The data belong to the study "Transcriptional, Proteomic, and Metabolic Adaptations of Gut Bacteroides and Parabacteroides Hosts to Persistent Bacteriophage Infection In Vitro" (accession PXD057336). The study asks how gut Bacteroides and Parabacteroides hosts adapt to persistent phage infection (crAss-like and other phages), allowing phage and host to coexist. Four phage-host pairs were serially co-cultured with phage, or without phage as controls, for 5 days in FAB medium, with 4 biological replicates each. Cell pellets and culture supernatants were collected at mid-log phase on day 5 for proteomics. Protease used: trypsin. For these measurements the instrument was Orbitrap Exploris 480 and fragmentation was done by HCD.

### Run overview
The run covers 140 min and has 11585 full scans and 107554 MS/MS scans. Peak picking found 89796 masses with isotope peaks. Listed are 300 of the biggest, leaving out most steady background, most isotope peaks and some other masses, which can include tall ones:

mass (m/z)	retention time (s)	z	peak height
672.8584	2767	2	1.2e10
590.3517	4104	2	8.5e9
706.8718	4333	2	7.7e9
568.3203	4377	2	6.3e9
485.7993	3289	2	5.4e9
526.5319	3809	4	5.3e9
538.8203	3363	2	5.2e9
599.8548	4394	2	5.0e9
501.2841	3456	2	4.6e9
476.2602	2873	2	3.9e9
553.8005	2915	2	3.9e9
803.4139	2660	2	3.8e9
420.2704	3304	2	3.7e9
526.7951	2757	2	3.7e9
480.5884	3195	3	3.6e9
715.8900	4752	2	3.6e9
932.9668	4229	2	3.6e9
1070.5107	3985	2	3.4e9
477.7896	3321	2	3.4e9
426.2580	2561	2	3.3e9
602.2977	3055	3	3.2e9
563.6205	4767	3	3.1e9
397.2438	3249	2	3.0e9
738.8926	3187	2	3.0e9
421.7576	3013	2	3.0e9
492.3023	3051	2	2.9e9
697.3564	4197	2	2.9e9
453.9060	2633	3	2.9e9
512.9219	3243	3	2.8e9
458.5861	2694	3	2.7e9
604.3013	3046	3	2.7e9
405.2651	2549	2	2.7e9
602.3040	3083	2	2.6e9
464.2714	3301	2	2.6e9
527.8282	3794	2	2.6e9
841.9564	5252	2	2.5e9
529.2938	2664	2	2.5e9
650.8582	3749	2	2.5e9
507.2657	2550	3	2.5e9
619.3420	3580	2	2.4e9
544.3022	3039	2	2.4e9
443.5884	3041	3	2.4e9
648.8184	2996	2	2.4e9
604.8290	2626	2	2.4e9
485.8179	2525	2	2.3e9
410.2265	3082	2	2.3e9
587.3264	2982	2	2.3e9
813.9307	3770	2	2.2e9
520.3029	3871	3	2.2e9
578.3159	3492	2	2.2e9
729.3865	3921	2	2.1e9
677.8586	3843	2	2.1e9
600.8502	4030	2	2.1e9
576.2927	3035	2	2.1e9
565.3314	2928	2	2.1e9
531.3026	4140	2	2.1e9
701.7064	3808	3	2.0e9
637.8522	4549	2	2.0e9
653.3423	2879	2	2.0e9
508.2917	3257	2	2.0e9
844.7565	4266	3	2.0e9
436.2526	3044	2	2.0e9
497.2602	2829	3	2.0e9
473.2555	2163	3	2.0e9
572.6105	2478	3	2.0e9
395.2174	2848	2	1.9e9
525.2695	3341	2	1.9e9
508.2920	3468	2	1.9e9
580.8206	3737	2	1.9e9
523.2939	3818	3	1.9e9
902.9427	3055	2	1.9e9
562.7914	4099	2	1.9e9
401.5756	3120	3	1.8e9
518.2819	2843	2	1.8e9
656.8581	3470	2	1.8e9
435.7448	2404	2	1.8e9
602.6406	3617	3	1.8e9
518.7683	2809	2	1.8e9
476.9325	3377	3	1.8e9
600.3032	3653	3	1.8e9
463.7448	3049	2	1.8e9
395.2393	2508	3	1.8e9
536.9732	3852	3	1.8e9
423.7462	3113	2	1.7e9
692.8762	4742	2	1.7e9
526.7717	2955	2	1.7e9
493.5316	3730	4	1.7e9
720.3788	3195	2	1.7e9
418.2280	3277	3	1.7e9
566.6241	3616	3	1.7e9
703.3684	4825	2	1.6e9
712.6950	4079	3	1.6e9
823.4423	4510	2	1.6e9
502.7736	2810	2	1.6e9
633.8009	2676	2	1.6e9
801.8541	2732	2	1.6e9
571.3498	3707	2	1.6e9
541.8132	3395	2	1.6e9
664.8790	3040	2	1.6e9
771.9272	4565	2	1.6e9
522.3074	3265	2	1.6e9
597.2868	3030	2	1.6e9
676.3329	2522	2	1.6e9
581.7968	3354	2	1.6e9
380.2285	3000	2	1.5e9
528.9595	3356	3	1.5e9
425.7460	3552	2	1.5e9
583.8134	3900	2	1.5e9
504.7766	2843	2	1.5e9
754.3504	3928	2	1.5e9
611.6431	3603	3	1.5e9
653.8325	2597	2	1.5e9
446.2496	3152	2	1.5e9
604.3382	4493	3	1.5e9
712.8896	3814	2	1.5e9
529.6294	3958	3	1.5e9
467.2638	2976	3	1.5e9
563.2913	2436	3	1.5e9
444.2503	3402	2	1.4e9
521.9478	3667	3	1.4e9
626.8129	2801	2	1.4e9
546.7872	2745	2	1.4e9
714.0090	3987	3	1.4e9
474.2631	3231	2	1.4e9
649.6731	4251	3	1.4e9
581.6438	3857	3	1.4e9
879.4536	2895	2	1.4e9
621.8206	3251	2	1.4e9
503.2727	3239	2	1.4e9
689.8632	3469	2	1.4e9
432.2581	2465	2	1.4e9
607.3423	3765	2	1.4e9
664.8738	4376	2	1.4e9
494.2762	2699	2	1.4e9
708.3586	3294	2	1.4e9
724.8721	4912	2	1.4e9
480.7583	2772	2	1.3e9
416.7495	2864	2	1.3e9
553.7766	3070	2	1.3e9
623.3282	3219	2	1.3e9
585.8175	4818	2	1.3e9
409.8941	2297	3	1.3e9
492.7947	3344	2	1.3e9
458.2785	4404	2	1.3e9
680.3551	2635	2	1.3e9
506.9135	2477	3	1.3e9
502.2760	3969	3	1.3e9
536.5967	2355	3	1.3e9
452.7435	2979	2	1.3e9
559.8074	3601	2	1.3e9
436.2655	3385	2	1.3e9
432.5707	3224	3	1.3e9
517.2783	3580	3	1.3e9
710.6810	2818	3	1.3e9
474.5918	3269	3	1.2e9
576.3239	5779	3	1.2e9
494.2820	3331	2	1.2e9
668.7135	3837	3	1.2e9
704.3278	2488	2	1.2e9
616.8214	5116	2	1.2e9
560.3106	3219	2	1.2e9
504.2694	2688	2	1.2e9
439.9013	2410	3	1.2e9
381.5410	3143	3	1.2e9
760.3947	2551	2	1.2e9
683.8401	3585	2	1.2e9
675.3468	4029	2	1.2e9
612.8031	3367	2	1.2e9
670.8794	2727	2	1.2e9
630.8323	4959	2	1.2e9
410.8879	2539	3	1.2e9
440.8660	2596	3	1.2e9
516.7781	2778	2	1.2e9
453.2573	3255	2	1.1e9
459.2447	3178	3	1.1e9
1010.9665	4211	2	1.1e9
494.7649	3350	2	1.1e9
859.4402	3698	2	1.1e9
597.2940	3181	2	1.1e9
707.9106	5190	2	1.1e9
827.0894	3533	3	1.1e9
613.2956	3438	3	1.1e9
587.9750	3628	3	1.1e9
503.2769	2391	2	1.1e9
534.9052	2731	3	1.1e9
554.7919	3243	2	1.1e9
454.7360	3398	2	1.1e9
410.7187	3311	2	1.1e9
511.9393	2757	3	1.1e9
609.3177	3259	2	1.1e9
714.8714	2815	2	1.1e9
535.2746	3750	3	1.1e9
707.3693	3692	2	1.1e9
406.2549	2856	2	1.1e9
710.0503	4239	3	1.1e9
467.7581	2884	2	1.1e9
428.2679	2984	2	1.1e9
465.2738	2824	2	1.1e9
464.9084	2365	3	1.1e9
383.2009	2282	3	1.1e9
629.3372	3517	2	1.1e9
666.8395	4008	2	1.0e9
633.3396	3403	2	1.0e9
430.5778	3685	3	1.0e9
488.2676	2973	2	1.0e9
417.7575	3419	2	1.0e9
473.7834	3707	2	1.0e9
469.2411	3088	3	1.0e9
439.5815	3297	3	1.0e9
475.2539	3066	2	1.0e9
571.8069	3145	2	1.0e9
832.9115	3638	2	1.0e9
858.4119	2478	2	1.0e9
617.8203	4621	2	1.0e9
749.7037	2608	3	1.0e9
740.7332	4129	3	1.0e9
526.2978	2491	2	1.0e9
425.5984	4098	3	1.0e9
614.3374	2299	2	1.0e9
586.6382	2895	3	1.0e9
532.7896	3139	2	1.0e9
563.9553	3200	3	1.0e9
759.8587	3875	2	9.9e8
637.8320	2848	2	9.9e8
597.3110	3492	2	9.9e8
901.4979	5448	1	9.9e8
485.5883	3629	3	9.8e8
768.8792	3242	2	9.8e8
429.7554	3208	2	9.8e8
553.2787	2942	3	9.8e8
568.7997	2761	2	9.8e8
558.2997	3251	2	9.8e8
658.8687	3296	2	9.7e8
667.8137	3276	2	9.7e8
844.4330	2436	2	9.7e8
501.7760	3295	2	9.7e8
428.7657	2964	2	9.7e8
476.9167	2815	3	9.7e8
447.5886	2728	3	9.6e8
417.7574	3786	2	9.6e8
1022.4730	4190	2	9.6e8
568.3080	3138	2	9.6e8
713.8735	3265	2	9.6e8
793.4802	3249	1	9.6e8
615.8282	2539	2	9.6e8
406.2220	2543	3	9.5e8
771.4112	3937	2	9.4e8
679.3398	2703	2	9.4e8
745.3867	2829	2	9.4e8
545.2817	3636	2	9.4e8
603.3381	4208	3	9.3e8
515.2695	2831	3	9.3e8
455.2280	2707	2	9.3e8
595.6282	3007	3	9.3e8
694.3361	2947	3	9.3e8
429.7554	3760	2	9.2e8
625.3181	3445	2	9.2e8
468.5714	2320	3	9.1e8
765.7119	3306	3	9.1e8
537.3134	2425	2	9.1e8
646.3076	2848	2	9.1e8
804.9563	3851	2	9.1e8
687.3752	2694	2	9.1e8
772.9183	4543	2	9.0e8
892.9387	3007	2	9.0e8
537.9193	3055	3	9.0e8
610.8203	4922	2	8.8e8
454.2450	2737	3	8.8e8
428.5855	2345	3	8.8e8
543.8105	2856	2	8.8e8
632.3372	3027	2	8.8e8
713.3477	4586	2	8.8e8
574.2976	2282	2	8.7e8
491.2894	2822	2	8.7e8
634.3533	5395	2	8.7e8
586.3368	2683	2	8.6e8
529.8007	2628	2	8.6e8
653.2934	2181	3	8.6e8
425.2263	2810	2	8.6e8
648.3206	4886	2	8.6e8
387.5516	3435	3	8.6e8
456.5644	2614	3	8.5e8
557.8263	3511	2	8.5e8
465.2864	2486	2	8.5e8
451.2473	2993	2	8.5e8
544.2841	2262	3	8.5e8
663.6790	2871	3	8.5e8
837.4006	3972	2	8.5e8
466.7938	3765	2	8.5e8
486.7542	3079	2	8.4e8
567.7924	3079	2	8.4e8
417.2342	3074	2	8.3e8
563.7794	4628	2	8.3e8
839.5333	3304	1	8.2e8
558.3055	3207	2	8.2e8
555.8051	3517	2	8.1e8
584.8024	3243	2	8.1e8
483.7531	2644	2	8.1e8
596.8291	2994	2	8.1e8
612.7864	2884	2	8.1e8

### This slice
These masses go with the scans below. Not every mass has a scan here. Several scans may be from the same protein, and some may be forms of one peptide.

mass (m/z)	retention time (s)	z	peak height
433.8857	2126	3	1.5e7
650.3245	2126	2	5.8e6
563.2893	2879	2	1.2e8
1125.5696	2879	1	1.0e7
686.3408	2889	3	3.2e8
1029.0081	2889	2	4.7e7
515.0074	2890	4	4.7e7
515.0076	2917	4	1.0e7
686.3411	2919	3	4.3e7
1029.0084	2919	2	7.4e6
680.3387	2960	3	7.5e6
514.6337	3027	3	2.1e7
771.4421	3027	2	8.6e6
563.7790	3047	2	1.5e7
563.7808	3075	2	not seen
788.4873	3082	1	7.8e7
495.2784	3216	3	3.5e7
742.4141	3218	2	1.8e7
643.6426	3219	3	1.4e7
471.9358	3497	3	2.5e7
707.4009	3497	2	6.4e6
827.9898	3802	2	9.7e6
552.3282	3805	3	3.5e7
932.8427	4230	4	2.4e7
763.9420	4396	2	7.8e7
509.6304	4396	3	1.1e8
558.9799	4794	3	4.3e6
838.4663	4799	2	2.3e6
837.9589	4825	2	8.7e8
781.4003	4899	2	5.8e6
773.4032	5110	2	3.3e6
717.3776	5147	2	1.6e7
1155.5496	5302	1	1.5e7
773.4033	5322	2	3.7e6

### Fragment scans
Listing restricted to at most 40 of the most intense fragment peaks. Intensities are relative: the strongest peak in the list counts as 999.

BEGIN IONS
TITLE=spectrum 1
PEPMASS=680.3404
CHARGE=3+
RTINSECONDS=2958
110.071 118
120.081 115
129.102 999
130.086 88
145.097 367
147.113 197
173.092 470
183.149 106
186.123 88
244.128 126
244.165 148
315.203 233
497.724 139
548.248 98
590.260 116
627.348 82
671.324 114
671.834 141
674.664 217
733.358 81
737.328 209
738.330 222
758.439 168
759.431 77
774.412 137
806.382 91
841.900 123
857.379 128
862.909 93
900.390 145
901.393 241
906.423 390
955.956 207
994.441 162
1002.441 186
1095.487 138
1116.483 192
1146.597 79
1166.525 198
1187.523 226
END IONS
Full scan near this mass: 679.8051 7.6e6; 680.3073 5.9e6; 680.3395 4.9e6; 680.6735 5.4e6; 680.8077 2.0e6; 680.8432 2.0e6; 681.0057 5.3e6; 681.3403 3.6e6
Call: KVEAAQFVATHD(-h2o)GEVC(cam)PAK - 0.55; alternatively KVEAAQFVATHDGE(-h2o)VC(cam)PAK - 0.30
These differ only in where the modification sits.
Source protein: Alkyl hydroperoxide reductase C (ahpC, A0A6N2WYC5, Bacteroides intestinalis)
Peak annotations, taking the likeliest candidate: 110.071 [imm H], 120.081 [imm F], 129.102 [y(1)-H2O], 130.086 [y(1)-NH3], 145.097 [internal AT-CO], 147.113 [y(1)], 173.092 [internal AT], 315.203 [y(3)], 497.724 [y(9)^2+], 548.248 [y(10)^2+], 627.348 [b(6)], 674.664 [prec-NH3^3+], 733.358 [b(14)^2+], 774.412 [b(7)], 806.382 [y(15)^2+], 841.900 [y(16)^2+], 857.379 [y(8)], 862.909 [b(16)^2+], 906.423 [y(17)^2+], 955.956 [y(18)^2+], 994.441 [y(9)], 1095.487 [y(10)], 1166.525 [y(11)]

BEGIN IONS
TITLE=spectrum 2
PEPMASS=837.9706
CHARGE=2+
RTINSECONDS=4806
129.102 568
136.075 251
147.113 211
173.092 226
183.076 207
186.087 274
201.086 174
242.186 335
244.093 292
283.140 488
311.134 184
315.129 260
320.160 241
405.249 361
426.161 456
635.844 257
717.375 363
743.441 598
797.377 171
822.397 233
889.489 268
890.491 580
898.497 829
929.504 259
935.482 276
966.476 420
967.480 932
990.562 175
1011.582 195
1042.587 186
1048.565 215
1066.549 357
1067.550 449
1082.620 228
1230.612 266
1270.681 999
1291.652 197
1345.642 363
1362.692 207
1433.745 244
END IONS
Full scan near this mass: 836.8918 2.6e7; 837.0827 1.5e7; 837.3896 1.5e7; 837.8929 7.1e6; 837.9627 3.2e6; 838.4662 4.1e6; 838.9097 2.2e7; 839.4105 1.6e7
Call: IKYPMLADPTGVLTR - 0.90
Source protein: Alkyl hydroperoxide reductase C (ahpC, A0A6N2WYC5, Bacteroides intestinalis)
Peak annotations: 136.075 [imm Y], 242.186 [b(2)], 405.249 [b(3)], 635.844 [y(12)^2+], 717.375 [y(13)^2+], 743.441 [y(7)], 929.504 [y(9)], 1042.587 [y(10)], 1270.681 [y(12)], 1433.745 [y(13)]
Probably co-isolated: NAEANELLEFDNGIK (2+, m/z 838.91): 147.113 [y(1)], 186.087 [b(2)], 315.129 [b(3)], 822.397 [y(7)], 935.482 [y(8)], 1048.565 [y(9)], 1291.652 [y(11)], 1362.692 [y(12)]

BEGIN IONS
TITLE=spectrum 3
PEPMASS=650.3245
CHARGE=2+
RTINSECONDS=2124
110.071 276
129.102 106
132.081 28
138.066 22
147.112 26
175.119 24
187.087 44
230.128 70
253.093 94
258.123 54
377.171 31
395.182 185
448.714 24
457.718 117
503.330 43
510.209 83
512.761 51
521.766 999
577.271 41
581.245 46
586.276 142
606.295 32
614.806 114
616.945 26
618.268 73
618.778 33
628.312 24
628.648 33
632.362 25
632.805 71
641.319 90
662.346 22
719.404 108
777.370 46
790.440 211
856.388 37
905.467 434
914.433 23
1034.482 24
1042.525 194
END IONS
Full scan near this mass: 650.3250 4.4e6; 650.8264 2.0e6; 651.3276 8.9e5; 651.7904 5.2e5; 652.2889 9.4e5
Call: AWHDASESIRK - 0.99
Source protein: Alkyl hydroperoxide reductase C (ahpC, A0A6N2WYC5, Bacteroides intestinalis)
Peak annotations: 110.071 [imm H], 129.102 [y(1)-H2O], 147.112 [y(1)], 230.128 [a(2)], 253.093 [internal HD], 258.123 [b(2)], 377.171 [b(3)-H2O], 395.182 [b(3)], 503.330 [y(4)], 510.209 [b(4)], 512.761 [y(9)-H2O^2+], 521.766 [y(9)^2+], 577.271 [b(10)^2+], 581.245 [b(5)], 606.295 [y(10)-NH3^2+], 614.806 [y(10)^2+], 641.319 [prec-H2O^2+], 719.404 [y(6)], 790.440 [y(7)], 905.467 [y(8)], 1042.525 [y(9)]

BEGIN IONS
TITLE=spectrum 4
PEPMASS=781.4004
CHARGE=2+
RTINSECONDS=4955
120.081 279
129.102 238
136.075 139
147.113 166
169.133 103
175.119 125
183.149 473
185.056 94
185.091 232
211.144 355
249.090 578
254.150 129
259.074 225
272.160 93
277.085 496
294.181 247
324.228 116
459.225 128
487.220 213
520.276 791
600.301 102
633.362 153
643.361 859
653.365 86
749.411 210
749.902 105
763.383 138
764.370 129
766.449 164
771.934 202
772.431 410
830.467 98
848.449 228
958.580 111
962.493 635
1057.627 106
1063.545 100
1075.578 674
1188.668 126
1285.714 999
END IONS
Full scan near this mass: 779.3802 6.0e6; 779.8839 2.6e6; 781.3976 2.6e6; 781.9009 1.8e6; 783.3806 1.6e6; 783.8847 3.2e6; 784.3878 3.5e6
Call: M(ox)EPIINSQLPEFK - 0.50; alternatively M(ox)EPIINSQIPEFK - 0.50
Leucine and isoleucine cannot be told apart here.
Source protein: Alkyl hydroperoxide reductase C (ahpC, A0A6N2WYC5, Bacteroides intestinalis)
Peak annotations, taking the likeliest candidate: 120.081 [imm F], 129.102 [y(1)-H2O], 147.113 [y(1)], 183.149 [internal PI-CO], 211.144 [internal PI], 249.090 [a(2)], 259.074 [b(2)-H2O], 277.085 [b(2)], 294.181 [y(2)], 324.228 [internal PII], 459.225 [a(4)], 487.220 [b(4)], 520.276 [y(4)], 600.301 [b(5)], 633.362 [y(5)], 643.361 [y(11)^2+], 653.365 [internal PIINSQ], 848.449 [y(7)], 962.493 [y(8)], 1075.578 [y(9)], 1188.668 [y(10)], 1285.714 [y(11)]

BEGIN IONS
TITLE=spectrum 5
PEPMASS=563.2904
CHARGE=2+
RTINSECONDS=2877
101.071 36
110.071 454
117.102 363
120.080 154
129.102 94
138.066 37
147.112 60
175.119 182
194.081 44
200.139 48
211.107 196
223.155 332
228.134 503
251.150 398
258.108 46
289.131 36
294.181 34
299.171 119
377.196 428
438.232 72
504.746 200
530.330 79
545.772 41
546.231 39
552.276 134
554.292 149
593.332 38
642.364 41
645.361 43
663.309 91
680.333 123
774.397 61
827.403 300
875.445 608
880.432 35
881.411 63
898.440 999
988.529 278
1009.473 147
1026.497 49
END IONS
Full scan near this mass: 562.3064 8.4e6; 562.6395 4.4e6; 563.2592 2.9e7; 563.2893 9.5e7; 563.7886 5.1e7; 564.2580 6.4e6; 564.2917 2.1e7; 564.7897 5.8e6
Call: VQAFQNGSFK - 0.99
Source protein: Alkyl hydroperoxide reductase C (ahpC, A0A6N2WYC5, Bacteroides intestinalis)
Peak annotations: 101.071 [imm Q], 120.080 [imm F], 129.102 [y(1)-H2O], 147.112 [y(1)], 200.139 [a(2)], 211.107 [b(2)-NH3], 228.134 [b(2)], 294.181 [y(2)], 299.171 [b(3)], 438.232 [y(4)], 504.746 [y(9)-H2O^2+], 552.276 [y(5)], 663.309 [y(6)-NH3], 680.333 [y(6)], 827.403 [y(7)], 880.432 [y(8)-H2O], 881.411 [y(8)-NH3], 898.440 [y(8)], 1009.473 [y(9)-NH3], 1026.497 [y(9)]
Probably co-isolated: HLTEDEILR (2+, m/z 563.30): 175.119 [y(1)], 251.150 [b(2)], 530.330 [y(4)], 774.397 [y(6)], 875.445 [y(7)], 988.529 [y(8)]

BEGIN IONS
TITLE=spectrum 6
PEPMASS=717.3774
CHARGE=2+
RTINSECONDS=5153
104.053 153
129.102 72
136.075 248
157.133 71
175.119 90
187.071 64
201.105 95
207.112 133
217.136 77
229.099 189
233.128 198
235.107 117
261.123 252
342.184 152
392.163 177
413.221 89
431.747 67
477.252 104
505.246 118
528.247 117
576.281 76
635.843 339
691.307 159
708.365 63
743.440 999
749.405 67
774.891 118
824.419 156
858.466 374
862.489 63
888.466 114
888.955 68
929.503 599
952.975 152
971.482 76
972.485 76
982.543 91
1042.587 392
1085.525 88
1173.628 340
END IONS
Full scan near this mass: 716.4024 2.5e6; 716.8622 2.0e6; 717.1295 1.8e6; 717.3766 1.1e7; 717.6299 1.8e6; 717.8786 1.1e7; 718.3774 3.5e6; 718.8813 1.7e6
Against scan 2, this peptide measures about 241.19 Da lighter. Recurring here: that scan's y(7), y(9), y(10) and y(12)^2+.
Call: YPMLADPTGVLTR - 0.99
Source protein: Alkyl hydroperoxide reductase C (ahpC, A0A6N2WYC5, Bacteroides intestinalis)
Peak annotations: 104.053 [imm M], 136.075 [imm Y], 175.119 [y(1)], 187.071 [internal AD], 201.105 [internal PM-CO], 229.099 [internal PM], 233.128 [a(2)], 261.123 [b(2)], 342.184 [internal PML], 392.163 [b(3)], 413.221 [internal PMLA], 477.252 [a(4)], 505.246 [b(4)], 528.247 [internal PMLAD], 576.281 [b(5)], 635.843 [y(12)^2+], 691.307 [b(6)], 708.365 [prec-H2O^2+], 743.440 [y(7)], 858.466 [y(8)], 929.503 [y(9)], 1042.587 [y(10)], 1173.628 [y(11)]

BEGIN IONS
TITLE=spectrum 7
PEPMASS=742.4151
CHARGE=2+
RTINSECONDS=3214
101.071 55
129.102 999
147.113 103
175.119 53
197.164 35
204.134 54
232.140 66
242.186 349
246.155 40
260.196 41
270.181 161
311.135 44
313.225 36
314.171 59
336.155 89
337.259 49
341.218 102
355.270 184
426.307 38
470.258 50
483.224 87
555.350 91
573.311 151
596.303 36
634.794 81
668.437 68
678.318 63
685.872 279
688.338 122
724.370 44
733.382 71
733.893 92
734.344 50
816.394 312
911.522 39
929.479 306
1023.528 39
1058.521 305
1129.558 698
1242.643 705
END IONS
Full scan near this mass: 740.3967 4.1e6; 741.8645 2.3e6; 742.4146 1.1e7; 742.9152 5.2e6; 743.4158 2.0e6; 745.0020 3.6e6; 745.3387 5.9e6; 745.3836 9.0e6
Call: IKIAEIQDNNIGR - 0.99
Source protein: Alkyl hydroperoxide reductase C (ahpC, A0A6N2WYC5, Bacteroides intestinalis)
Peak annotations: 101.071 [imm Q], 175.119 [y(1)], 232.140 [y(2)], 242.186 [b(2)], 313.225 [internal KIA], 314.171 [internal IAE], 336.155 [y(6)-NH3^2+], 337.259 [b(3)-H2O], 355.270 [b(3)], 426.307 [b(4)], 555.350 [b(5)], 573.311 [y(5)], 668.437 [b(6)], 685.872 [y(12)^2+], 688.338 [y(6)], 816.394 [y(7)], 911.522 [b(8)], 929.479 [y(8)], 1058.521 [y(9)], 1129.558 [y(10)], 1242.643 [y(11)]

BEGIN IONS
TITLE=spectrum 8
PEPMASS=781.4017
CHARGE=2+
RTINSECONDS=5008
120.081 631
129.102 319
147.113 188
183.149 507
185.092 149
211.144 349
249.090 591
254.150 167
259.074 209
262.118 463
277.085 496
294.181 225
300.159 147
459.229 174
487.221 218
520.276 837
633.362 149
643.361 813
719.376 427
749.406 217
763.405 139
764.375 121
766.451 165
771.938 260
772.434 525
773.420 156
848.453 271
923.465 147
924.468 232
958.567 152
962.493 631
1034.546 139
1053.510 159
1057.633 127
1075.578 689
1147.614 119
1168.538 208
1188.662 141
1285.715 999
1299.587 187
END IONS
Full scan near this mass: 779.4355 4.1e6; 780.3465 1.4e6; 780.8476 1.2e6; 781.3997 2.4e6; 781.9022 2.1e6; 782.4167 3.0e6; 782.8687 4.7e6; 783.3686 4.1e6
Call: M(ox)EPIINSQLPEFK - 0.50; alternatively M(ox)EPIINSQIPEFK - 0.50
Leucine and isoleucine cannot be told apart here.
Source protein: Alkyl hydroperoxide reductase C (ahpC, A0A6N2WYC5, Bacteroides intestinalis)
Peak annotations, taking the likeliest candidate: 120.081 [imm F], 129.102 [y(1)-H2O], 147.113 [y(1)], 183.149 [internal PI-CO], 211.144 [internal PI], 249.090 [a(2)], 259.074 [b(2)-H2O], 277.085 [b(2)], 294.181 [y(2)], 459.229 [a(4)], 487.221 [b(4)], 520.276 [y(4)], 633.362 [y(5)], 643.361 [y(11)^2+], 749.406 [prec-CH4SO^2+], 848.453 [y(7)], 962.493 [y(8)], 1075.578 [y(9)], 1188.662 [y(10)], 1285.715 [y(11)]

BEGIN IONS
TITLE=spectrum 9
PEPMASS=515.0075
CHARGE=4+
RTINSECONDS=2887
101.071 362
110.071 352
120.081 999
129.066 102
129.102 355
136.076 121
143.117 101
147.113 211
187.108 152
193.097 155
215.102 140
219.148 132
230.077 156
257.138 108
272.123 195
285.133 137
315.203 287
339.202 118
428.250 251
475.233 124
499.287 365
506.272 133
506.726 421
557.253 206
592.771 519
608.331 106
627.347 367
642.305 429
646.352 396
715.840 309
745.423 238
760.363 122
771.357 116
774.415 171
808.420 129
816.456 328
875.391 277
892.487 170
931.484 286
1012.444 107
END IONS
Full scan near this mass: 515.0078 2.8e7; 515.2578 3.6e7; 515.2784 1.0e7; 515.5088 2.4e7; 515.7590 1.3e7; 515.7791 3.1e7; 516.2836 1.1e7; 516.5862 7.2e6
Call: KVEAAQFVATHDGEVC(cam)PAK - 0.99
Source protein: Alkyl hydroperoxide reductase C (ahpC, A0A6N2WYC5, Bacteroides intestinalis)
Peak annotations: 101.071 [imm Q], 110.071 [imm H], 120.081 [imm F], 129.102 [y(1)-H2O], 147.113 [y(1)], 315.203 [y(3)], 339.202 [b(3)-H2O], 428.250 [b(4)], 475.233 [y(4)], 499.287 [b(5)], 506.726 [y(9)^2+], 557.253 [y(10)^2+], 592.771 [y(11)^2+], 627.347 [b(6)], 642.305 [y(12)^2+], 715.840 [y(13)^2+], 760.363 [y(7)], 771.357 [y(14)-NH3^2+], 774.415 [b(7)], 875.391 [y(8)], 1012.444 [y(9)]
Probably co-isolated: VDGLSLQNGK (2+, m/z 515.78): 215.102 [b(2)], 272.123 [b(3)], 646.352 [y(6)], 816.456 [y(8)], 931.484 [y(9)]

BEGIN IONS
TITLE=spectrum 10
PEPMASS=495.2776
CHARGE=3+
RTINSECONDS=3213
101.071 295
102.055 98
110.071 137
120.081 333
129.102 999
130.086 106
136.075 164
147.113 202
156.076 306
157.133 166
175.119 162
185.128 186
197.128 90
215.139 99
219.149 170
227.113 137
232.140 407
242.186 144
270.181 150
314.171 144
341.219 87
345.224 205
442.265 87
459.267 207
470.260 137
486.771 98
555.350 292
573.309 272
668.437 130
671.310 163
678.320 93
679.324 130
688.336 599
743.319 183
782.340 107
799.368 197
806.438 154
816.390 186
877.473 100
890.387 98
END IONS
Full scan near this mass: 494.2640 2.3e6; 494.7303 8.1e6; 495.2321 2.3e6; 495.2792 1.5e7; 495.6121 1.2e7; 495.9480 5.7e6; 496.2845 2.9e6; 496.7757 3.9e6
The same neutral mass as scan 7, in a different charge state and at about the same time. Recurring here: scan 7's b(2), b(5), b(6), y(1), y(2), y(5), y(6) and y(7).
Call: IKIAEIQDNNIGR - 0.99
Source protein: Alkyl hydroperoxide reductase C (ahpC, A0A6N2WYC5, Bacteroides intestinalis)
Peak annotations: 101.071 [imm Q], 102.055 [imm E], 175.119 [y(1)], 232.140 [y(2)], 242.186 [b(2)], 314.171 [internal IAE], 345.224 [y(3)], 442.265 [internal KIAE], 459.267 [y(4)], 555.350 [b(5)], 573.309 [y(5)], 668.437 [b(6)], 671.310 [y(6)-NH3], 688.336 [y(6)], 799.368 [y(7)-NH3], 816.390 [y(7)]

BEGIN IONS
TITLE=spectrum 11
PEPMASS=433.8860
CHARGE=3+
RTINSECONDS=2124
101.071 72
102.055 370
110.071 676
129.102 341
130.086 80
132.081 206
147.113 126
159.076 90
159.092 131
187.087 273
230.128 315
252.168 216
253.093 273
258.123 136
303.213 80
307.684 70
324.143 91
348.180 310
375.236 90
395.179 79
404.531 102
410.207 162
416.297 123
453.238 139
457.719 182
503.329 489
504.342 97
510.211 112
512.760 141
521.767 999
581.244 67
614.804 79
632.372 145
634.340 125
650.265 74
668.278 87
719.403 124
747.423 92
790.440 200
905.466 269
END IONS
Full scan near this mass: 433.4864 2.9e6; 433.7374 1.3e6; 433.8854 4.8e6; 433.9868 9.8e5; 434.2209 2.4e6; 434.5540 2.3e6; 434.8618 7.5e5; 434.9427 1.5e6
The same neutral mass as scan 3, at another charge and at about the same time. Shared peaks include scan 3's b(5), y(1), y(4), y(6), y(7), y(8), y(9)^2+ and y(10)^2+.
Call: AWHDASESIRK - 0.99
Source protein: Alkyl hydroperoxide reductase C (ahpC, A0A6N2WYC5, Bacteroides intestinalis)
Peak annotations: 102.055 [imm E], 110.071 [imm H], 129.102 [y(1)-H2O], 130.086 [y(1)-NH3], 147.113 [y(1)], 159.076 [internal AS], 159.092 [imm W], 230.128 [a(2)], 252.168 [y(4)^2+], 253.093 [internal HD], 258.123 [b(2)], 303.213 [y(2)], 307.684 [y(5)-H2O^2+], 324.143 [internal WH], 348.180 [y(9)^3+], 395.179 [b(3)], 410.207 [y(10)^3+], 416.297 [y(3)], 453.238 [y(8)^2+], 503.329 [y(4)], 510.211 [b(4)], 512.760 [y(9)-H2O^2+], 521.767 [y(9)^2+], 581.244 [b(5)], 614.804 [y(10)^2+], 632.372 [y(5)], 650.265 [b(6)-H2O], 668.278 [b(6)], 719.403 [y(6)], 790.440 [y(7)], 905.466 [y(8)]

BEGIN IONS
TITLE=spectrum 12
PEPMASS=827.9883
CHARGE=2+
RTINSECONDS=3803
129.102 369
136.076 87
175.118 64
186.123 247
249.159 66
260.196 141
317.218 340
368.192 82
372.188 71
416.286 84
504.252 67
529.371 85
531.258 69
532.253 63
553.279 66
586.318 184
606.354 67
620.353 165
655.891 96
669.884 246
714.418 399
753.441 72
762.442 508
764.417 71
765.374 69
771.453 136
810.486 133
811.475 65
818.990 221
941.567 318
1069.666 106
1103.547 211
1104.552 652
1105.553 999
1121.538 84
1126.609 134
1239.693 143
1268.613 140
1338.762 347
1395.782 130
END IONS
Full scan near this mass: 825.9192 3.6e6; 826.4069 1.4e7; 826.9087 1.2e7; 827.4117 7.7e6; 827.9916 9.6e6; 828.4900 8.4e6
Call: KGGETLKPSIDLVGKI - 0.99
Source protein: Alkyl hydroperoxide reductase C (ahpC, A0A6N2WYC5, Bacteroides intestinalis)
Peak annotations: 186.123 [b(2)], 260.196 [y(2)], 317.218 [y(3)], 372.188 [b(4)], 416.286 [y(4)], 529.371 [y(5)], 586.318 [b(6)], 620.353 [b(12)^2+], 669.884 [b(13)^2+], 714.418 [b(7)], 753.441 [b(15)-H2O^2+], 762.442 [b(15)^2+], 818.990 [prec-H2O^2+], 941.567 [y(9)], 1069.666 [y(10)], 1126.609 [b(11)], 1239.693 [b(12)], 1338.762 [b(13)], 1395.782 [b(14)]

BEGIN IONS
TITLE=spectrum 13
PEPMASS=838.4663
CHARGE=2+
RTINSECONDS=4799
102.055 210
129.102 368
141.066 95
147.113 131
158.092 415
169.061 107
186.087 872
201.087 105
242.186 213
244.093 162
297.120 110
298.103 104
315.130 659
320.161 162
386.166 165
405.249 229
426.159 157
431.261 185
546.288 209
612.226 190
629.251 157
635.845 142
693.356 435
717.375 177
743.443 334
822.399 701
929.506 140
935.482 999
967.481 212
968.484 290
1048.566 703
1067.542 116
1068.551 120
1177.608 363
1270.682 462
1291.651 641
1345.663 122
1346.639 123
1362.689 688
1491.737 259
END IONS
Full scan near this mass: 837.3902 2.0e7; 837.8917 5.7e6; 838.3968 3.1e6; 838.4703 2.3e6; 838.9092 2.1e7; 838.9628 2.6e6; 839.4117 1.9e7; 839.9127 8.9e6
Call: IKYPMLADPTGVLTR selected as M+1 - 0.75
Source protein: Alkyl hydroperoxide reductase C (ahpC, A0A6N2WYC5, Bacteroides intestinalis), if the peptide is right
Peak annotations: 158.092 [y(1)-NH3], 242.186 [b(2)], 405.249 [b(3)], 635.845 [y(12)^2+], 717.375 [y(13)^2+], 743.443 [y(7)], 929.506 [y(9)], 1270.682 [y(12)]

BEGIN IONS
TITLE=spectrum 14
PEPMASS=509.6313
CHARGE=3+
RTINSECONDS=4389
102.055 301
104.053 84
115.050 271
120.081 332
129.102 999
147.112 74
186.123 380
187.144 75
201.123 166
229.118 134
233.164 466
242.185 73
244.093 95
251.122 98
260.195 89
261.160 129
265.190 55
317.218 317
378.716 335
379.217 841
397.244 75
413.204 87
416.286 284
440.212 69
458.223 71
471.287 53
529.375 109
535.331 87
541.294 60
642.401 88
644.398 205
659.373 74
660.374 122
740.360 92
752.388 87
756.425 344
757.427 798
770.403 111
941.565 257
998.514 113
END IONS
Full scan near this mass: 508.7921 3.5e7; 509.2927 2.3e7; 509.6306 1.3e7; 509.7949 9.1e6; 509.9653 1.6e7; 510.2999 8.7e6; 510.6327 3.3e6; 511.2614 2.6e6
Against scan 12, this peptide measures about 128.09 Da lighter. Shared peaks include scan 12's y(2), y(3), y(4), y(5) and y(9). Shifted by that mass: scan 12's b(4) to 244.093 (b(3) here), b(6) to 458.223 (b(5) here), b(11) to 998.514 (b(10) here).
Call: GGETLKPSIDLVGKI - 0.99
Source protein: Alkyl hydroperoxide reductase C (ahpC, A0A6N2WYC5, Bacteroides intestinalis)
Peak annotations: 102.055 [imm E], 115.050 [b(2)], 242.185 [y(2)-H2O], 244.093 [b(3)], 260.195 [y(2)], 265.190 [y(5)^2+], 317.218 [y(3)], 413.204 [internal PSID], 416.286 [y(4)], 440.212 [b(5)-H2O], 458.223 [b(5)], 471.287 [y(9)^2+], 529.375 [y(5)], 535.331 [y(10)^2+], 642.401 [y(12)^2+], 644.398 [y(6)], 752.388 [b(8)-H2O], 770.403 [b(8)], 941.565 [y(9)], 998.514 [b(10)]

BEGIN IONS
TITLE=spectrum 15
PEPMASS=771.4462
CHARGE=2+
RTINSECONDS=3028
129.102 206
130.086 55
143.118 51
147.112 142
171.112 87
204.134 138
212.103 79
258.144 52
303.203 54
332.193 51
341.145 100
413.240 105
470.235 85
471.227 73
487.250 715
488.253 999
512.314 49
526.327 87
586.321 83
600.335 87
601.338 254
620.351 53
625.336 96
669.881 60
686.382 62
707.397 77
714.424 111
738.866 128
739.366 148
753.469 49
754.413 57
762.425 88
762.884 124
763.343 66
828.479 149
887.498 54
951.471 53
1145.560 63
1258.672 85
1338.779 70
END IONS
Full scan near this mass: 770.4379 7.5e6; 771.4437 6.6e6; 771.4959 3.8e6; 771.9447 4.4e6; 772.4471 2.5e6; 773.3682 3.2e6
Against scan 12, this peptide measures about 113.08 Da lighter. Shared peaks include that scan's b(6), b(7), b(12)^2+, b(13) and b(13)^2+. Shifted by that mass: that scan's y(2) to 147.112 (y(1) here), y(3) to 204.134 (y(2) here), y(4) to 303.203 (y(3) here), y(9) to 828.479 (y(8) here).
Call: KGGETLKPSIDLVGK - 0.90
Source protein: Alkyl hydroperoxide reductase C (ahpC, A0A6N2WYC5, Bacteroides intestinalis)
Peak annotations: 129.102 [y(1)-H2O], 130.086 [y(1)-NH3], 147.112 [y(1)], 204.134 [y(2)], 303.203 [y(3)], 526.327 [y(10)-H2O^2+], 586.321 [b(6)], 620.351 [b(12)^2+], 669.881 [b(13)^2+], 707.397 [y(14)^2+], 714.424 [b(7)], 828.479 [y(8)], 1338.779 [b(13)]

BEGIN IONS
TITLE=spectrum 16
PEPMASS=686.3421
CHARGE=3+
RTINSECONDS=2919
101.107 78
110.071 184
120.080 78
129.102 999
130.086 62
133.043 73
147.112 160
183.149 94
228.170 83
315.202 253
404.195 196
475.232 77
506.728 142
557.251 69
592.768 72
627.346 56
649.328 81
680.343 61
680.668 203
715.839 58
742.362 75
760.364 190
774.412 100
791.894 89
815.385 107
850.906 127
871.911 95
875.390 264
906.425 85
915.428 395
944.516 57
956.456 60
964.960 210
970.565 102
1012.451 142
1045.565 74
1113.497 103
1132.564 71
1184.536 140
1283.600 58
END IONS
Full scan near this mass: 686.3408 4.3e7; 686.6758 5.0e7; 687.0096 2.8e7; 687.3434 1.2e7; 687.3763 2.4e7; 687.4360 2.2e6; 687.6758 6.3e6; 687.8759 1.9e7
The same neutral mass as scan 9, at another charge. The peaks in common include that scan's y(4), y(7), y(8), y(9), y(9)^2+, y(10)^2+, y(11)^2+ and y(13)^2+.
Call: KVEAAQFVATHDGEVC(cam)PAK - 0.99
Source protein: Alkyl hydroperoxide reductase C (ahpC, A0A6N2WYC5, Bacteroides intestinalis)
Peak annotations: 101.107 [a(1)], 110.071 [imm H], 120.080 [imm F], 129.102 [y(1)-H2O], 130.086 [y(1)-NH3], 133.043 [imm C(cam)], 147.112 [y(1)], 228.170 [b(2)], 315.202 [y(3)], 475.232 [y(4)], 506.728 [y(9)^2+], 557.251 [y(10)^2+], 592.768 [y(11)^2+], 627.346 [b(6)], 649.328 [b(12)^2+], 680.343 [prec-H2O^3+], 680.668 [prec-NH3^3+], 715.839 [y(13)^2+], 742.362 [b(14)^2+], 760.364 [y(7)], 774.412 [b(7)], 791.894 [b(15)^2+], 815.385 [y(15)^2+], 850.906 [y(16)^2+], 871.911 [b(16)^2+], 875.390 [y(8)], 906.425 [y(17)-H2O^2+], 915.428 [y(17)^2+], 944.516 [b(9)], 964.960 [y(18)^2+], 1012.451 [y(9)], 1045.565 [b(10)], 1113.497 [y(10)], 1184.536 [y(11)], 1283.600 [y(12)]

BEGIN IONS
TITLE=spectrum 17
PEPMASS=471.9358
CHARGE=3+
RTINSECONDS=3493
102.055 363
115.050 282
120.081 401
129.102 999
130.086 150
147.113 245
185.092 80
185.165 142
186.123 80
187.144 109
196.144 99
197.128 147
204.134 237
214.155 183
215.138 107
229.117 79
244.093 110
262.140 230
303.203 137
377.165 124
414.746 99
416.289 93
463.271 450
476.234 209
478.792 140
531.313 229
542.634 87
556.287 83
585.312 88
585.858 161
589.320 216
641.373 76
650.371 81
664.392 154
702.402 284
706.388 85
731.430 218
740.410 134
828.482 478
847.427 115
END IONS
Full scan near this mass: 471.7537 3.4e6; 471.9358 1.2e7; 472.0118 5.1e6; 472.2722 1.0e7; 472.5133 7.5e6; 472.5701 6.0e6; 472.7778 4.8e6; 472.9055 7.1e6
Relative to scan 14, this peptide measures about 113.09 Da lighter. Recurring here: scan 14's b(2) and b(3). Shifted by that mass: scan 14's y(2) to 147.113 (y(1) here), y(3) to 204.134 (y(2) here), y(4) to 303.203 (y(3) here), y(5) to 416.289 (y(4) here), y(6) to 531.313 (y(5) here).
Call: GGETLKPSIDLVGK - 0.99
Source protein: Alkyl hydroperoxide reductase C (ahpC, A0A6N2WYC5, Bacteroides intestinalis)
Peak annotations: 102.055 [imm E], 115.050 [b(2)], 129.102 [y(1)-H2O], 130.086 [y(1)-NH3], 147.113 [y(1)], 186.123 [y(2)-H2O], 204.134 [y(2)], 244.093 [b(3)], 303.203 [y(3)], 414.746 [y(8)^2+], 416.289 [y(4)], 478.792 [y(9)^2+], 531.313 [y(5)], 585.858 [y(11)^2+], 641.373 [y(12)-H2O^2+], 731.430 [y(7)], 828.482 [y(8)]
Probably co-isolated: QILLVDDK (2+, m/z 472.28): 262.140 [y(2)], 377.165 [y(3)], 476.234 [y(4)], 589.320 [y(5)], 702.402 [y(6)]

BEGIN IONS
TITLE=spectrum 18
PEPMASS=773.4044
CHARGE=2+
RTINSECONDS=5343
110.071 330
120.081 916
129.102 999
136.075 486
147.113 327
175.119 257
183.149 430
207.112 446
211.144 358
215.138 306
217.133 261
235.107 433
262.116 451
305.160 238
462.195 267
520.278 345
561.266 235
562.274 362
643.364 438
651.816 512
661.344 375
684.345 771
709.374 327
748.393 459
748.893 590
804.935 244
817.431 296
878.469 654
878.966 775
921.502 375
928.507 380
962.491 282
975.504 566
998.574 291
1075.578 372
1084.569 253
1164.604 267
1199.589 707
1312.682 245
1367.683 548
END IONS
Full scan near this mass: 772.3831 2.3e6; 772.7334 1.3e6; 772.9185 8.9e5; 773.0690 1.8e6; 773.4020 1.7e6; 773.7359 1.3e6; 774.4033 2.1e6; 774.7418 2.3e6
Call: MEPIINSQLPEFK - 0.45; alternatively MEPIINSQIPEFK - 0.45
Leucine and isoleucine cannot be told apart here.
Source protein: Alkyl hydroperoxide reductase C (ahpC, A0A6N2WYC5, Bacteroides intestinalis)
Peak annotations, taking the likeliest candidate: 120.081 [imm F], 129.102 [y(1)-H2O], 147.113 [y(1)], 520.278 [y(4)], 643.364 [y(11)^2+], 962.491 [y(8)], 1075.578 [y(9)]
Probably co-isolated: FGGAEVFIKPASHGTGVVAGGAMR (3+, m/z 772.73): 175.119 [y(1)], 262.116 [b(3)], 462.195 [b(5)], 561.266 [b(6)], 562.274 [y(6)], 661.344 [y(7)], 817.431 [y(9)], 975.504 [y(11)], 1199.589 [y(13)], 1367.683 [y(15)]

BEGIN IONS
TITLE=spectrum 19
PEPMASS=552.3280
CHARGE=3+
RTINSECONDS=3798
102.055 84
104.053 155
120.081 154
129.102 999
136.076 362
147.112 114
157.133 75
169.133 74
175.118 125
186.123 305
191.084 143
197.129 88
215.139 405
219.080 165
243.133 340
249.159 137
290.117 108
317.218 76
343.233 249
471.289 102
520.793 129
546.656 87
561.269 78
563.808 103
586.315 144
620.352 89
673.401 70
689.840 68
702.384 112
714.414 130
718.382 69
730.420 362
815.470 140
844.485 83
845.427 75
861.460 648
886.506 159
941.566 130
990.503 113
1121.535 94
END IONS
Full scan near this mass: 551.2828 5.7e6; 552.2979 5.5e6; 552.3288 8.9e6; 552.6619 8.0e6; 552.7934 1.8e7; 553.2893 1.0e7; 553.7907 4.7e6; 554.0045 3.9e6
Same neutral mass as scan 12, in a different charge state and at about the same time. Shared peaks include that scan's b(2), b(6), b(7), b(12)^2+, y(3) and y(9).
Call: KGGETLKPSIDLVGKI - 0.90
Source protein: Alkyl hydroperoxide reductase C (ahpC, A0A6N2WYC5, Bacteroides intestinalis)
Peak annotations: 102.055 [imm E], 186.123 [b(2)], 317.218 [y(3)], 471.289 [y(9)^2+], 546.656 [prec-NH3^3+], 563.808 [b(11)^2+], 586.315 [b(6)], 620.352 [b(12)^2+], 714.414 [b(7)], 941.566 [y(9)]
Probably co-isolated: LEMGSQLGLR (2+, m/z 552.30): 175.118 [y(1)], 243.133 [b(2)], 673.401 [y(6)], 730.420 [y(7)], 861.460 [y(8)], 990.503 [y(9)]

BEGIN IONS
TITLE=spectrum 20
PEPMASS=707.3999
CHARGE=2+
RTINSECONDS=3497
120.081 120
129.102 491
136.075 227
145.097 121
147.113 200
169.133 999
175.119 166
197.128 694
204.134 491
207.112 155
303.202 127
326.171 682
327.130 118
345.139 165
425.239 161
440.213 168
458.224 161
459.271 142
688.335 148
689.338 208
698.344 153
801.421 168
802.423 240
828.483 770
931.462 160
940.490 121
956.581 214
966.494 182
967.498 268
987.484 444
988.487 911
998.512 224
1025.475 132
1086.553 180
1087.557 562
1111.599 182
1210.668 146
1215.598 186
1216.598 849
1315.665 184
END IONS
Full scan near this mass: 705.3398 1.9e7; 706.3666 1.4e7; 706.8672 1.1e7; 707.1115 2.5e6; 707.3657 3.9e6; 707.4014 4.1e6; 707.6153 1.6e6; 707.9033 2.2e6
Same neutral mass as scan 17, at another charge and at about the same time. Shared peaks include that scan's y(1), y(2), y(3) and y(8).
Call: GGETLKPSIDLVGK - 0.99
Source protein: Alkyl hydroperoxide reductase C (ahpC, A0A6N2WYC5, Bacteroides intestinalis)
Peak annotations: 129.102 [y(1)-H2O], 147.113 [y(1)], 204.134 [y(2)], 303.202 [y(3)], 327.130 [b(4)-H2O], 345.139 [b(4)], 440.213 [b(5)-H2O], 458.224 [b(5)], 828.483 [y(8)], 956.581 [y(9)], 998.512 [b(10)], 1111.599 [b(11)], 1210.668 [b(12)]

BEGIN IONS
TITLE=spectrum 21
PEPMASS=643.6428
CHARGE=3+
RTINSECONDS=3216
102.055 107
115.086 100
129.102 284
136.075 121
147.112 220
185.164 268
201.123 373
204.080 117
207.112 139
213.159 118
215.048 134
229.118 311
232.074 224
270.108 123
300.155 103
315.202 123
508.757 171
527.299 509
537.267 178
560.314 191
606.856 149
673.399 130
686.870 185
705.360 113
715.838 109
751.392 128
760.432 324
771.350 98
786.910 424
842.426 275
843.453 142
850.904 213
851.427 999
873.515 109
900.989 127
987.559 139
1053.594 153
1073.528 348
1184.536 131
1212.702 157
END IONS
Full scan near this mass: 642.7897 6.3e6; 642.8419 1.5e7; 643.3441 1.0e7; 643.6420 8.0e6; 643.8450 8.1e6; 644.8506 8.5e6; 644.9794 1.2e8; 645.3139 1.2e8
Against scan 9, this peptide measures about 128.09 Da lighter. Shared peaks include scan 9's y(1), y(3) and y(13)^2+. Moved by the same mass: scan 9's b(4) to 300.155 (b(3) here).
Call: VEAAQFVATHDGEVC(cam)PAK - 0.90
Source protein: Alkyl hydroperoxide reductase C (ahpC, A0A6N2WYC5, Bacteroides intestinalis)
Peak annotations: 102.055 [imm E], 129.102 [y(1)-H2O], 147.112 [y(1)], 201.123 [a(2)], 229.118 [b(2)], 300.155 [b(3)], 315.202 [y(3)], 715.838 [y(13)^2+], 771.350 [y(14)-NH3^2+], 850.904 [y(16)^2+], 1184.536 [y(11)]

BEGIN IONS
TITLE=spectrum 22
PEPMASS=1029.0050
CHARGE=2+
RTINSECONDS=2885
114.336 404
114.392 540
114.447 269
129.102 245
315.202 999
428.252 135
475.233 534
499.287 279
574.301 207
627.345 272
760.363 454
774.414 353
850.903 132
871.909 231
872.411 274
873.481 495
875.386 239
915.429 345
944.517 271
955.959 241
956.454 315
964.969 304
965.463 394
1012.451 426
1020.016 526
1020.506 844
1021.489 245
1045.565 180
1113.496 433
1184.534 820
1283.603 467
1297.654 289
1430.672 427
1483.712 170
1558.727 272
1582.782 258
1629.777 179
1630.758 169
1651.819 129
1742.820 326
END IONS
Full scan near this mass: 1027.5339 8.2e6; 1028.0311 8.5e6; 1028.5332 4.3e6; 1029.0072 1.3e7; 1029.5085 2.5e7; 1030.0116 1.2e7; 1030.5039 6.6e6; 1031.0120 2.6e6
Same neutral mass as scan 9, in a different charge state and at about the same time. Shared peaks include that scan's b(5), b(6), b(7), y(3), y(4), y(7), y(8) and y(9).
Call: KVEAAQFVATHDGEVC(cam)PAK - 0.99
Source protein: Alkyl hydroperoxide reductase C (ahpC, A0A6N2WYC5, Bacteroides intestinalis)
Peak annotations: 129.102 [y(1)-H2O], 315.202 [y(3)], 428.252 [b(4)], 475.233 [y(4)], 499.287 [b(5)], 574.301 [y(5)], 627.345 [b(6)], 760.363 [y(7)], 774.414 [b(7)], 850.903 [y(16)^2+], 871.909 [b(16)^2+], 872.411 [b(16)^2+ isotope], 873.481 [b(8)], 875.386 [y(8)], 915.429 [y(17)^2+], 944.517 [b(9)], 955.959 [b(18)^2+], 956.454 [y(18)-NH3^2+], 964.969 [y(18)^2+], 965.463 [y(18)^2+ isotope], 1012.451 [y(9)], 1045.565 [b(10)], 1113.496 [y(10)], 1184.534 [y(11)], 1283.603 [y(12)], 1297.654 [b(12)], 1430.672 [y(13)], 1483.712 [b(14)], 1558.727 [y(14)], 1582.782 [b(15)], 1629.777 [y(15)], 1742.820 [b(16)]

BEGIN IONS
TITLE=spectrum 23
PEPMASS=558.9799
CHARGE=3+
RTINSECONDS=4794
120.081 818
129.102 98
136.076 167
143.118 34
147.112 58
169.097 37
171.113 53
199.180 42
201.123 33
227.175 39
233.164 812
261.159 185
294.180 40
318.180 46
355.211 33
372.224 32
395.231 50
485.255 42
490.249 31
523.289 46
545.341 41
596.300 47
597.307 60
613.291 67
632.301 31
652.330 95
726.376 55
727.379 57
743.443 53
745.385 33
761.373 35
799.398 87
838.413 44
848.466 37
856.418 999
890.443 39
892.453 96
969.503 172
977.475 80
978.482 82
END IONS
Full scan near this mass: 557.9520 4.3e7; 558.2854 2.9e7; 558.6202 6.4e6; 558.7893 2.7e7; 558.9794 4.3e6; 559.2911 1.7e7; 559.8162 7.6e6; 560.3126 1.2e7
Call: IKYPMLADPTGVLTR - 0.60
Source protein: Alkyl hydroperoxide reductase C (ahpC, A0A6N2WYC5, Bacteroides intestinalis), if the peptide is right
Peak annotations: 136.076 [imm Y], 372.224 [y(7)^2+], 545.341 [y(5)], 743.443 [y(7)]
Probably co-isolated: FLGFEQTFK (2+, m/z 558.79): 147.112 [y(1)], 261.159 [b(2)], 294.180 [y(2)], 318.180 [b(3)], 395.231 [y(3)], 523.289 [y(4)], 652.330 [y(5)], 799.398 [y(6)], 856.418 [y(7)], 969.503 [y(8)]

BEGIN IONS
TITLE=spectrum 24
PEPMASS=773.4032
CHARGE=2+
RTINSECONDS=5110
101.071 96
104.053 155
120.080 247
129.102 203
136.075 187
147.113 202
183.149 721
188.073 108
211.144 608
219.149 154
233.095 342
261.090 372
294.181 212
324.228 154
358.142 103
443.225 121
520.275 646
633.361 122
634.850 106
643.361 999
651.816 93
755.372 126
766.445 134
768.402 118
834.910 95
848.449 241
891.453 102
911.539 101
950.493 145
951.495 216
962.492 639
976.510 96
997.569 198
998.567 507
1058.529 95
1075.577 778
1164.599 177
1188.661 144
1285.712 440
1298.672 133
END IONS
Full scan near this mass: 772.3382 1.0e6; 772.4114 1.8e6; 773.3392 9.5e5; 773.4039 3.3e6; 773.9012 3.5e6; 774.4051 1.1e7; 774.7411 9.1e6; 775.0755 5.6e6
Call: MEPIINSQLPEFK - 0.50; alternatively MEPIINSQIPEFK - 0.50
Leucine and isoleucine cannot be told apart here.
Source protein: Alkyl hydroperoxide reductase C (ahpC, A0A6N2WYC5, Bacteroides intestinalis)
Peak annotations, taking the likeliest candidate: 101.071 [imm Q], 104.053 [imm M], 120.080 [imm F], 129.102 [y(1)-H2O], 147.113 [y(1)], 183.149 [internal PI-CO], 211.144 [internal PI], 233.095 [a(2)], 261.090 [b(2)], 294.181 [y(2)], 324.228 [internal PII], 358.142 [b(3)], 443.225 [internal INSQ], 520.275 [y(4)], 633.361 [y(5)], 634.850 [y(11)-NH3^2+], 643.361 [y(11)^2+], 848.449 [y(7)], 962.492 [y(8)], 1075.577 [y(9)], 1188.661 [y(10)], 1285.712 [y(11)]

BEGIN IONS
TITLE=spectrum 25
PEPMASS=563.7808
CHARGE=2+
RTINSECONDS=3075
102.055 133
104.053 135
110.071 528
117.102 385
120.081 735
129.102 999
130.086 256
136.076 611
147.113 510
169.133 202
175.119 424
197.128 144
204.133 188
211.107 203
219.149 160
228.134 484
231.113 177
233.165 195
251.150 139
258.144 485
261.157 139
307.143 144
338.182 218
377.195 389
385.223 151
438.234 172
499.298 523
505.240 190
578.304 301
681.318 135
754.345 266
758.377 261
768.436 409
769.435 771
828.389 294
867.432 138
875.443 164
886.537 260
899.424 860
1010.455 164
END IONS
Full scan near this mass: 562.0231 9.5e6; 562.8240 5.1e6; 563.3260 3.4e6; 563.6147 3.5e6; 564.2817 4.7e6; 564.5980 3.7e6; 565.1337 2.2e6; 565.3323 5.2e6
Relative to scan 5, the neutral mass is about 0.98 Da heavier. Shared peaks include scan 5's b(2), y(1) and y(4). Moved by the same mass: that scan's y(6) to 681.318, y(7) to 828.389, y(8) to 899.424.
Call: VQAFQN(deam)GSFK - 0.90; alternatively VQAFQ(deam)NGSFK - 0.05
These differ only in where the modification sits.
Source protein: Alkyl hydroperoxide reductase C (ahpC, A0A6N2WYC5, Bacteroides intestinalis)
Peak annotations, taking the likeliest candidate: 120.081 [imm F], 129.102 [y(1)-H2O], 130.086 [y(1)-NH3], 147.113 [y(1)], 211.107 [b(2)-NH3], 228.134 [b(2)], 438.234 [y(4)], 505.240 [y(9)-H2O^2+], 681.318 [y(6)], 828.389 [y(7)], 899.424 [y(8)], 1010.455 [y(9)-NH3]

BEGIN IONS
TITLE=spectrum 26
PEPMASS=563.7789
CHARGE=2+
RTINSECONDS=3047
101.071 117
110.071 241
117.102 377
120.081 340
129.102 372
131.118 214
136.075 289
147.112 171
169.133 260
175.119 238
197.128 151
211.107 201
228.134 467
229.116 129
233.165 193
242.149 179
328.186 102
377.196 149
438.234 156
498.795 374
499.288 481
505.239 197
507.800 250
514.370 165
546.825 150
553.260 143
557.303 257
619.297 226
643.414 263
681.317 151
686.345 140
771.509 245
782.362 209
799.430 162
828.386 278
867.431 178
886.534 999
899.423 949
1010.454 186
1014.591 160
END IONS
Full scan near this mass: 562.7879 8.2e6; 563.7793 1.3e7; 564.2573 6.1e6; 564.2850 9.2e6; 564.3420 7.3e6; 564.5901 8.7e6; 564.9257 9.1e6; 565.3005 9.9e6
Same precursor as scan 25 and at about the same time. The peaks in common include that scan's b(2), y(1), y(4), y(6), y(7) and y(8).
Call: VQAFQN(deam)GSFK - 0.99
Source protein: Alkyl hydroperoxide reductase C (ahpC, A0A6N2WYC5, Bacteroides intestinalis)
Peak annotations: 101.071 [imm Q], 120.081 [imm F], 129.102 [y(1)-H2O], 147.112 [y(1)], 211.107 [b(2)-NH3], 228.134 [b(2)], 438.234 [y(4)], 505.239 [y(9)-H2O^2+], 553.260 [y(5)], 681.317 [y(6)], 828.386 [y(7)], 899.423 [y(8)], 1010.454 [y(9)-NH3]

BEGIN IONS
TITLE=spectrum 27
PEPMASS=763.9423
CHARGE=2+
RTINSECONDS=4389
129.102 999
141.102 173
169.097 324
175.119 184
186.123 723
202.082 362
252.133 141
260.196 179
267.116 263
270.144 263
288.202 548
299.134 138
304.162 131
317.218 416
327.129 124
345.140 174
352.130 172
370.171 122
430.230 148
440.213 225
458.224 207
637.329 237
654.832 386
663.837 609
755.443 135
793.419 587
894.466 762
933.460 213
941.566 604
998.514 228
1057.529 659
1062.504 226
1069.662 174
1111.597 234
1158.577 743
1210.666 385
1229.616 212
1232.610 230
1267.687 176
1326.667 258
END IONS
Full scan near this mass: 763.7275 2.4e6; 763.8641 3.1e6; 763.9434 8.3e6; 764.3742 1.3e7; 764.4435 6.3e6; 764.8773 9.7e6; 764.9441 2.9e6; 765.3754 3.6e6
Same neutral mass as scan 14, at another charge and at about the same time. Shared peaks include scan 14's b(5), b(10), y(2), y(3) and y(9).
Call: GGETLKPSIDLVGKI - 0.99
Source protein: Alkyl hydroperoxide reductase C (ahpC, A0A6N2WYC5, Bacteroides intestinalis)
Peak annotations: 260.196 [y(2)], 317.218 [y(3)], 327.129 [b(4)-H2O], 345.140 [b(4)], 430.230 [a(5)], 440.213 [b(5)-H2O], 458.224 [b(5)], 941.566 [y(9)], 998.514 [b(10)], 1069.662 [y(10)], 1111.597 [b(11)], 1210.666 [b(12)], 1267.687 [b(13)]
Probably co-isolated: SNPATYTGVFSDIR (2+, m/z 764.37): 175.119 [y(1)], 202.082 [b(2)], 288.202 [y(2)], 299.134 [b(3)], 370.171 [b(4)], 637.329 [y(5)], 793.419 [y(7)], 894.466 [y(8)], 1057.529 [y(9)], 1158.577 [y(10)], 1229.616 [y(11)], 1326.667 [y(12)]

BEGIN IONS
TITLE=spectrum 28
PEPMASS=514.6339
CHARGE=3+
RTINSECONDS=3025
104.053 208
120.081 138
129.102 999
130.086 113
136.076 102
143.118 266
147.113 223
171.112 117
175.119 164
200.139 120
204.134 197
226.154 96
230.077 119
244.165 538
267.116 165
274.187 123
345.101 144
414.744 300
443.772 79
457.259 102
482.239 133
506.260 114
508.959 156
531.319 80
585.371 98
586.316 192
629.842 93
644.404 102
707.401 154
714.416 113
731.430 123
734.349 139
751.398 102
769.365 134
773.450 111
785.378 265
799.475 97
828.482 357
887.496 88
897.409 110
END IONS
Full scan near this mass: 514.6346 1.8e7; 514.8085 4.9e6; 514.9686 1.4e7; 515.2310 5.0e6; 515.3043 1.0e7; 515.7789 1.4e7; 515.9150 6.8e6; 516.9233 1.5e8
Same neutral mass as scan 15, at another charge and at about the same time. Shared peaks include scan 15's b(6), b(7), y(1), y(2), y(8) and y(14)^2+.
Call: KGGETLKPSIDLVGK - 0.99
Source protein: Alkyl hydroperoxide reductase C (ahpC, A0A6N2WYC5, Bacteroides intestinalis)
Peak annotations: 129.102 [y(1)-H2O], 130.086 [y(1)-NH3], 147.113 [y(1)], 204.134 [y(2)], 414.744 [y(8)^2+], 508.959 [prec-NH3^3+], 531.319 [y(5)], 586.316 [b(6)], 644.404 [y(6)], 707.401 [y(14)^2+], 714.416 [b(7)], 731.430 [y(7)], 828.482 [y(8)]

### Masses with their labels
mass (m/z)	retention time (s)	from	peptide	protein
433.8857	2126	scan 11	AWHDASESIRK	ahpC
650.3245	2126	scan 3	AWHDASESIRK	ahpC
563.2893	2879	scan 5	VQAFQNGSFK	ahpC
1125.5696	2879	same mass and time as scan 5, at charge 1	VQAFQNGSFK	ahpC
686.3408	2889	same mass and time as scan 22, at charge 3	KVEAAQFVATHDGEVC(cam)PAK	ahpC
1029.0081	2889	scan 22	KVEAAQFVATHDGEVC(cam)PAK	ahpC
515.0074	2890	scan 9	KVEAAQFVATHDGEVC(cam)PAK	ahpC
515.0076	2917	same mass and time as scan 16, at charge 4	KVEAAQFVATHDGEVC(cam)PAK	ahpC
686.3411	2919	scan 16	KVEAAQFVATHDGEVC(cam)PAK	ahpC
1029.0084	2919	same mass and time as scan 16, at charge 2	KVEAAQFVATHDGEVC(cam)PAK	ahpC
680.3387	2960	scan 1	KVEAAQFVATHD(-h2o)GEVC(cam)PAK (site uncertain)	ahpC
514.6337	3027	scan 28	KGGETLKPSIDLVGK	ahpC
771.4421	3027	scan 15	KGGETLKPSIDLVGK	ahpC
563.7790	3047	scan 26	VQAFQN(deam)GSFK	ahpC
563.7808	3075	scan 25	VQAFQN(deam)GSFK (site uncertain)	ahpC
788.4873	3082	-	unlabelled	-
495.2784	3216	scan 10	IKIAEIQDNNIGR	ahpC
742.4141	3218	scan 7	IKIAEIQDNNIGR	ahpC
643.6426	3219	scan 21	VEAAQFVATHDGEVC(cam)PAK	ahpC
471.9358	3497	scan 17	GGETLKPSIDLVGK	ahpC
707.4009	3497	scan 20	GGETLKPSIDLVGK	ahpC
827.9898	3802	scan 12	KGGETLKPSIDLVGKI	ahpC
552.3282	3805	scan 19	KGGETLKPSIDLVGKI	ahpC
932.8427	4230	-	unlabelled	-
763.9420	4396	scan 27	GGETLKPSIDLVGKI	ahpC
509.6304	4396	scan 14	GGETLKPSIDLVGKI	ahpC
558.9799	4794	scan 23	IKYPMLADPTGVLTR (uncertain)	ahpC, if the peptide is right
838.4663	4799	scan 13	IKYPMLADPTGVLTR selected as M+1 (uncertain)	ahpC, if the peptide is right
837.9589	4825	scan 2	IKYPMLADPTGVLTR	ahpC
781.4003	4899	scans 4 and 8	M(ox)EPIINSQLPEFK (I or L uncertain)	ahpC
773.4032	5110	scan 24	MEPIINSQLPEFK (I or L uncertain)	ahpC
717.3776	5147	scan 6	YPMLADPTGVLTR	ahpC
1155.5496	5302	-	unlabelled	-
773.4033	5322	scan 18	MEPIINSQLPEFK (I or L uncertain)	ahpC

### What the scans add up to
- Scans 1, 2, 3, 4, 5, 6, 7, 8, 9, 10, 11, 12, 14, 15, 16, 17, 18, 19, 20, 21, 22, 24, 25, 26, 27 and 28: 12 peptides of Alkyl hydroperoxide reductase C (ahpC, A0A6N2WYC5, Bacteroides intestinalis). These scans cover residues 1-23, 82-107, 132-144, 152-170 and 173-188 of its 188 residues. Scans 13 and 23 may belong here too.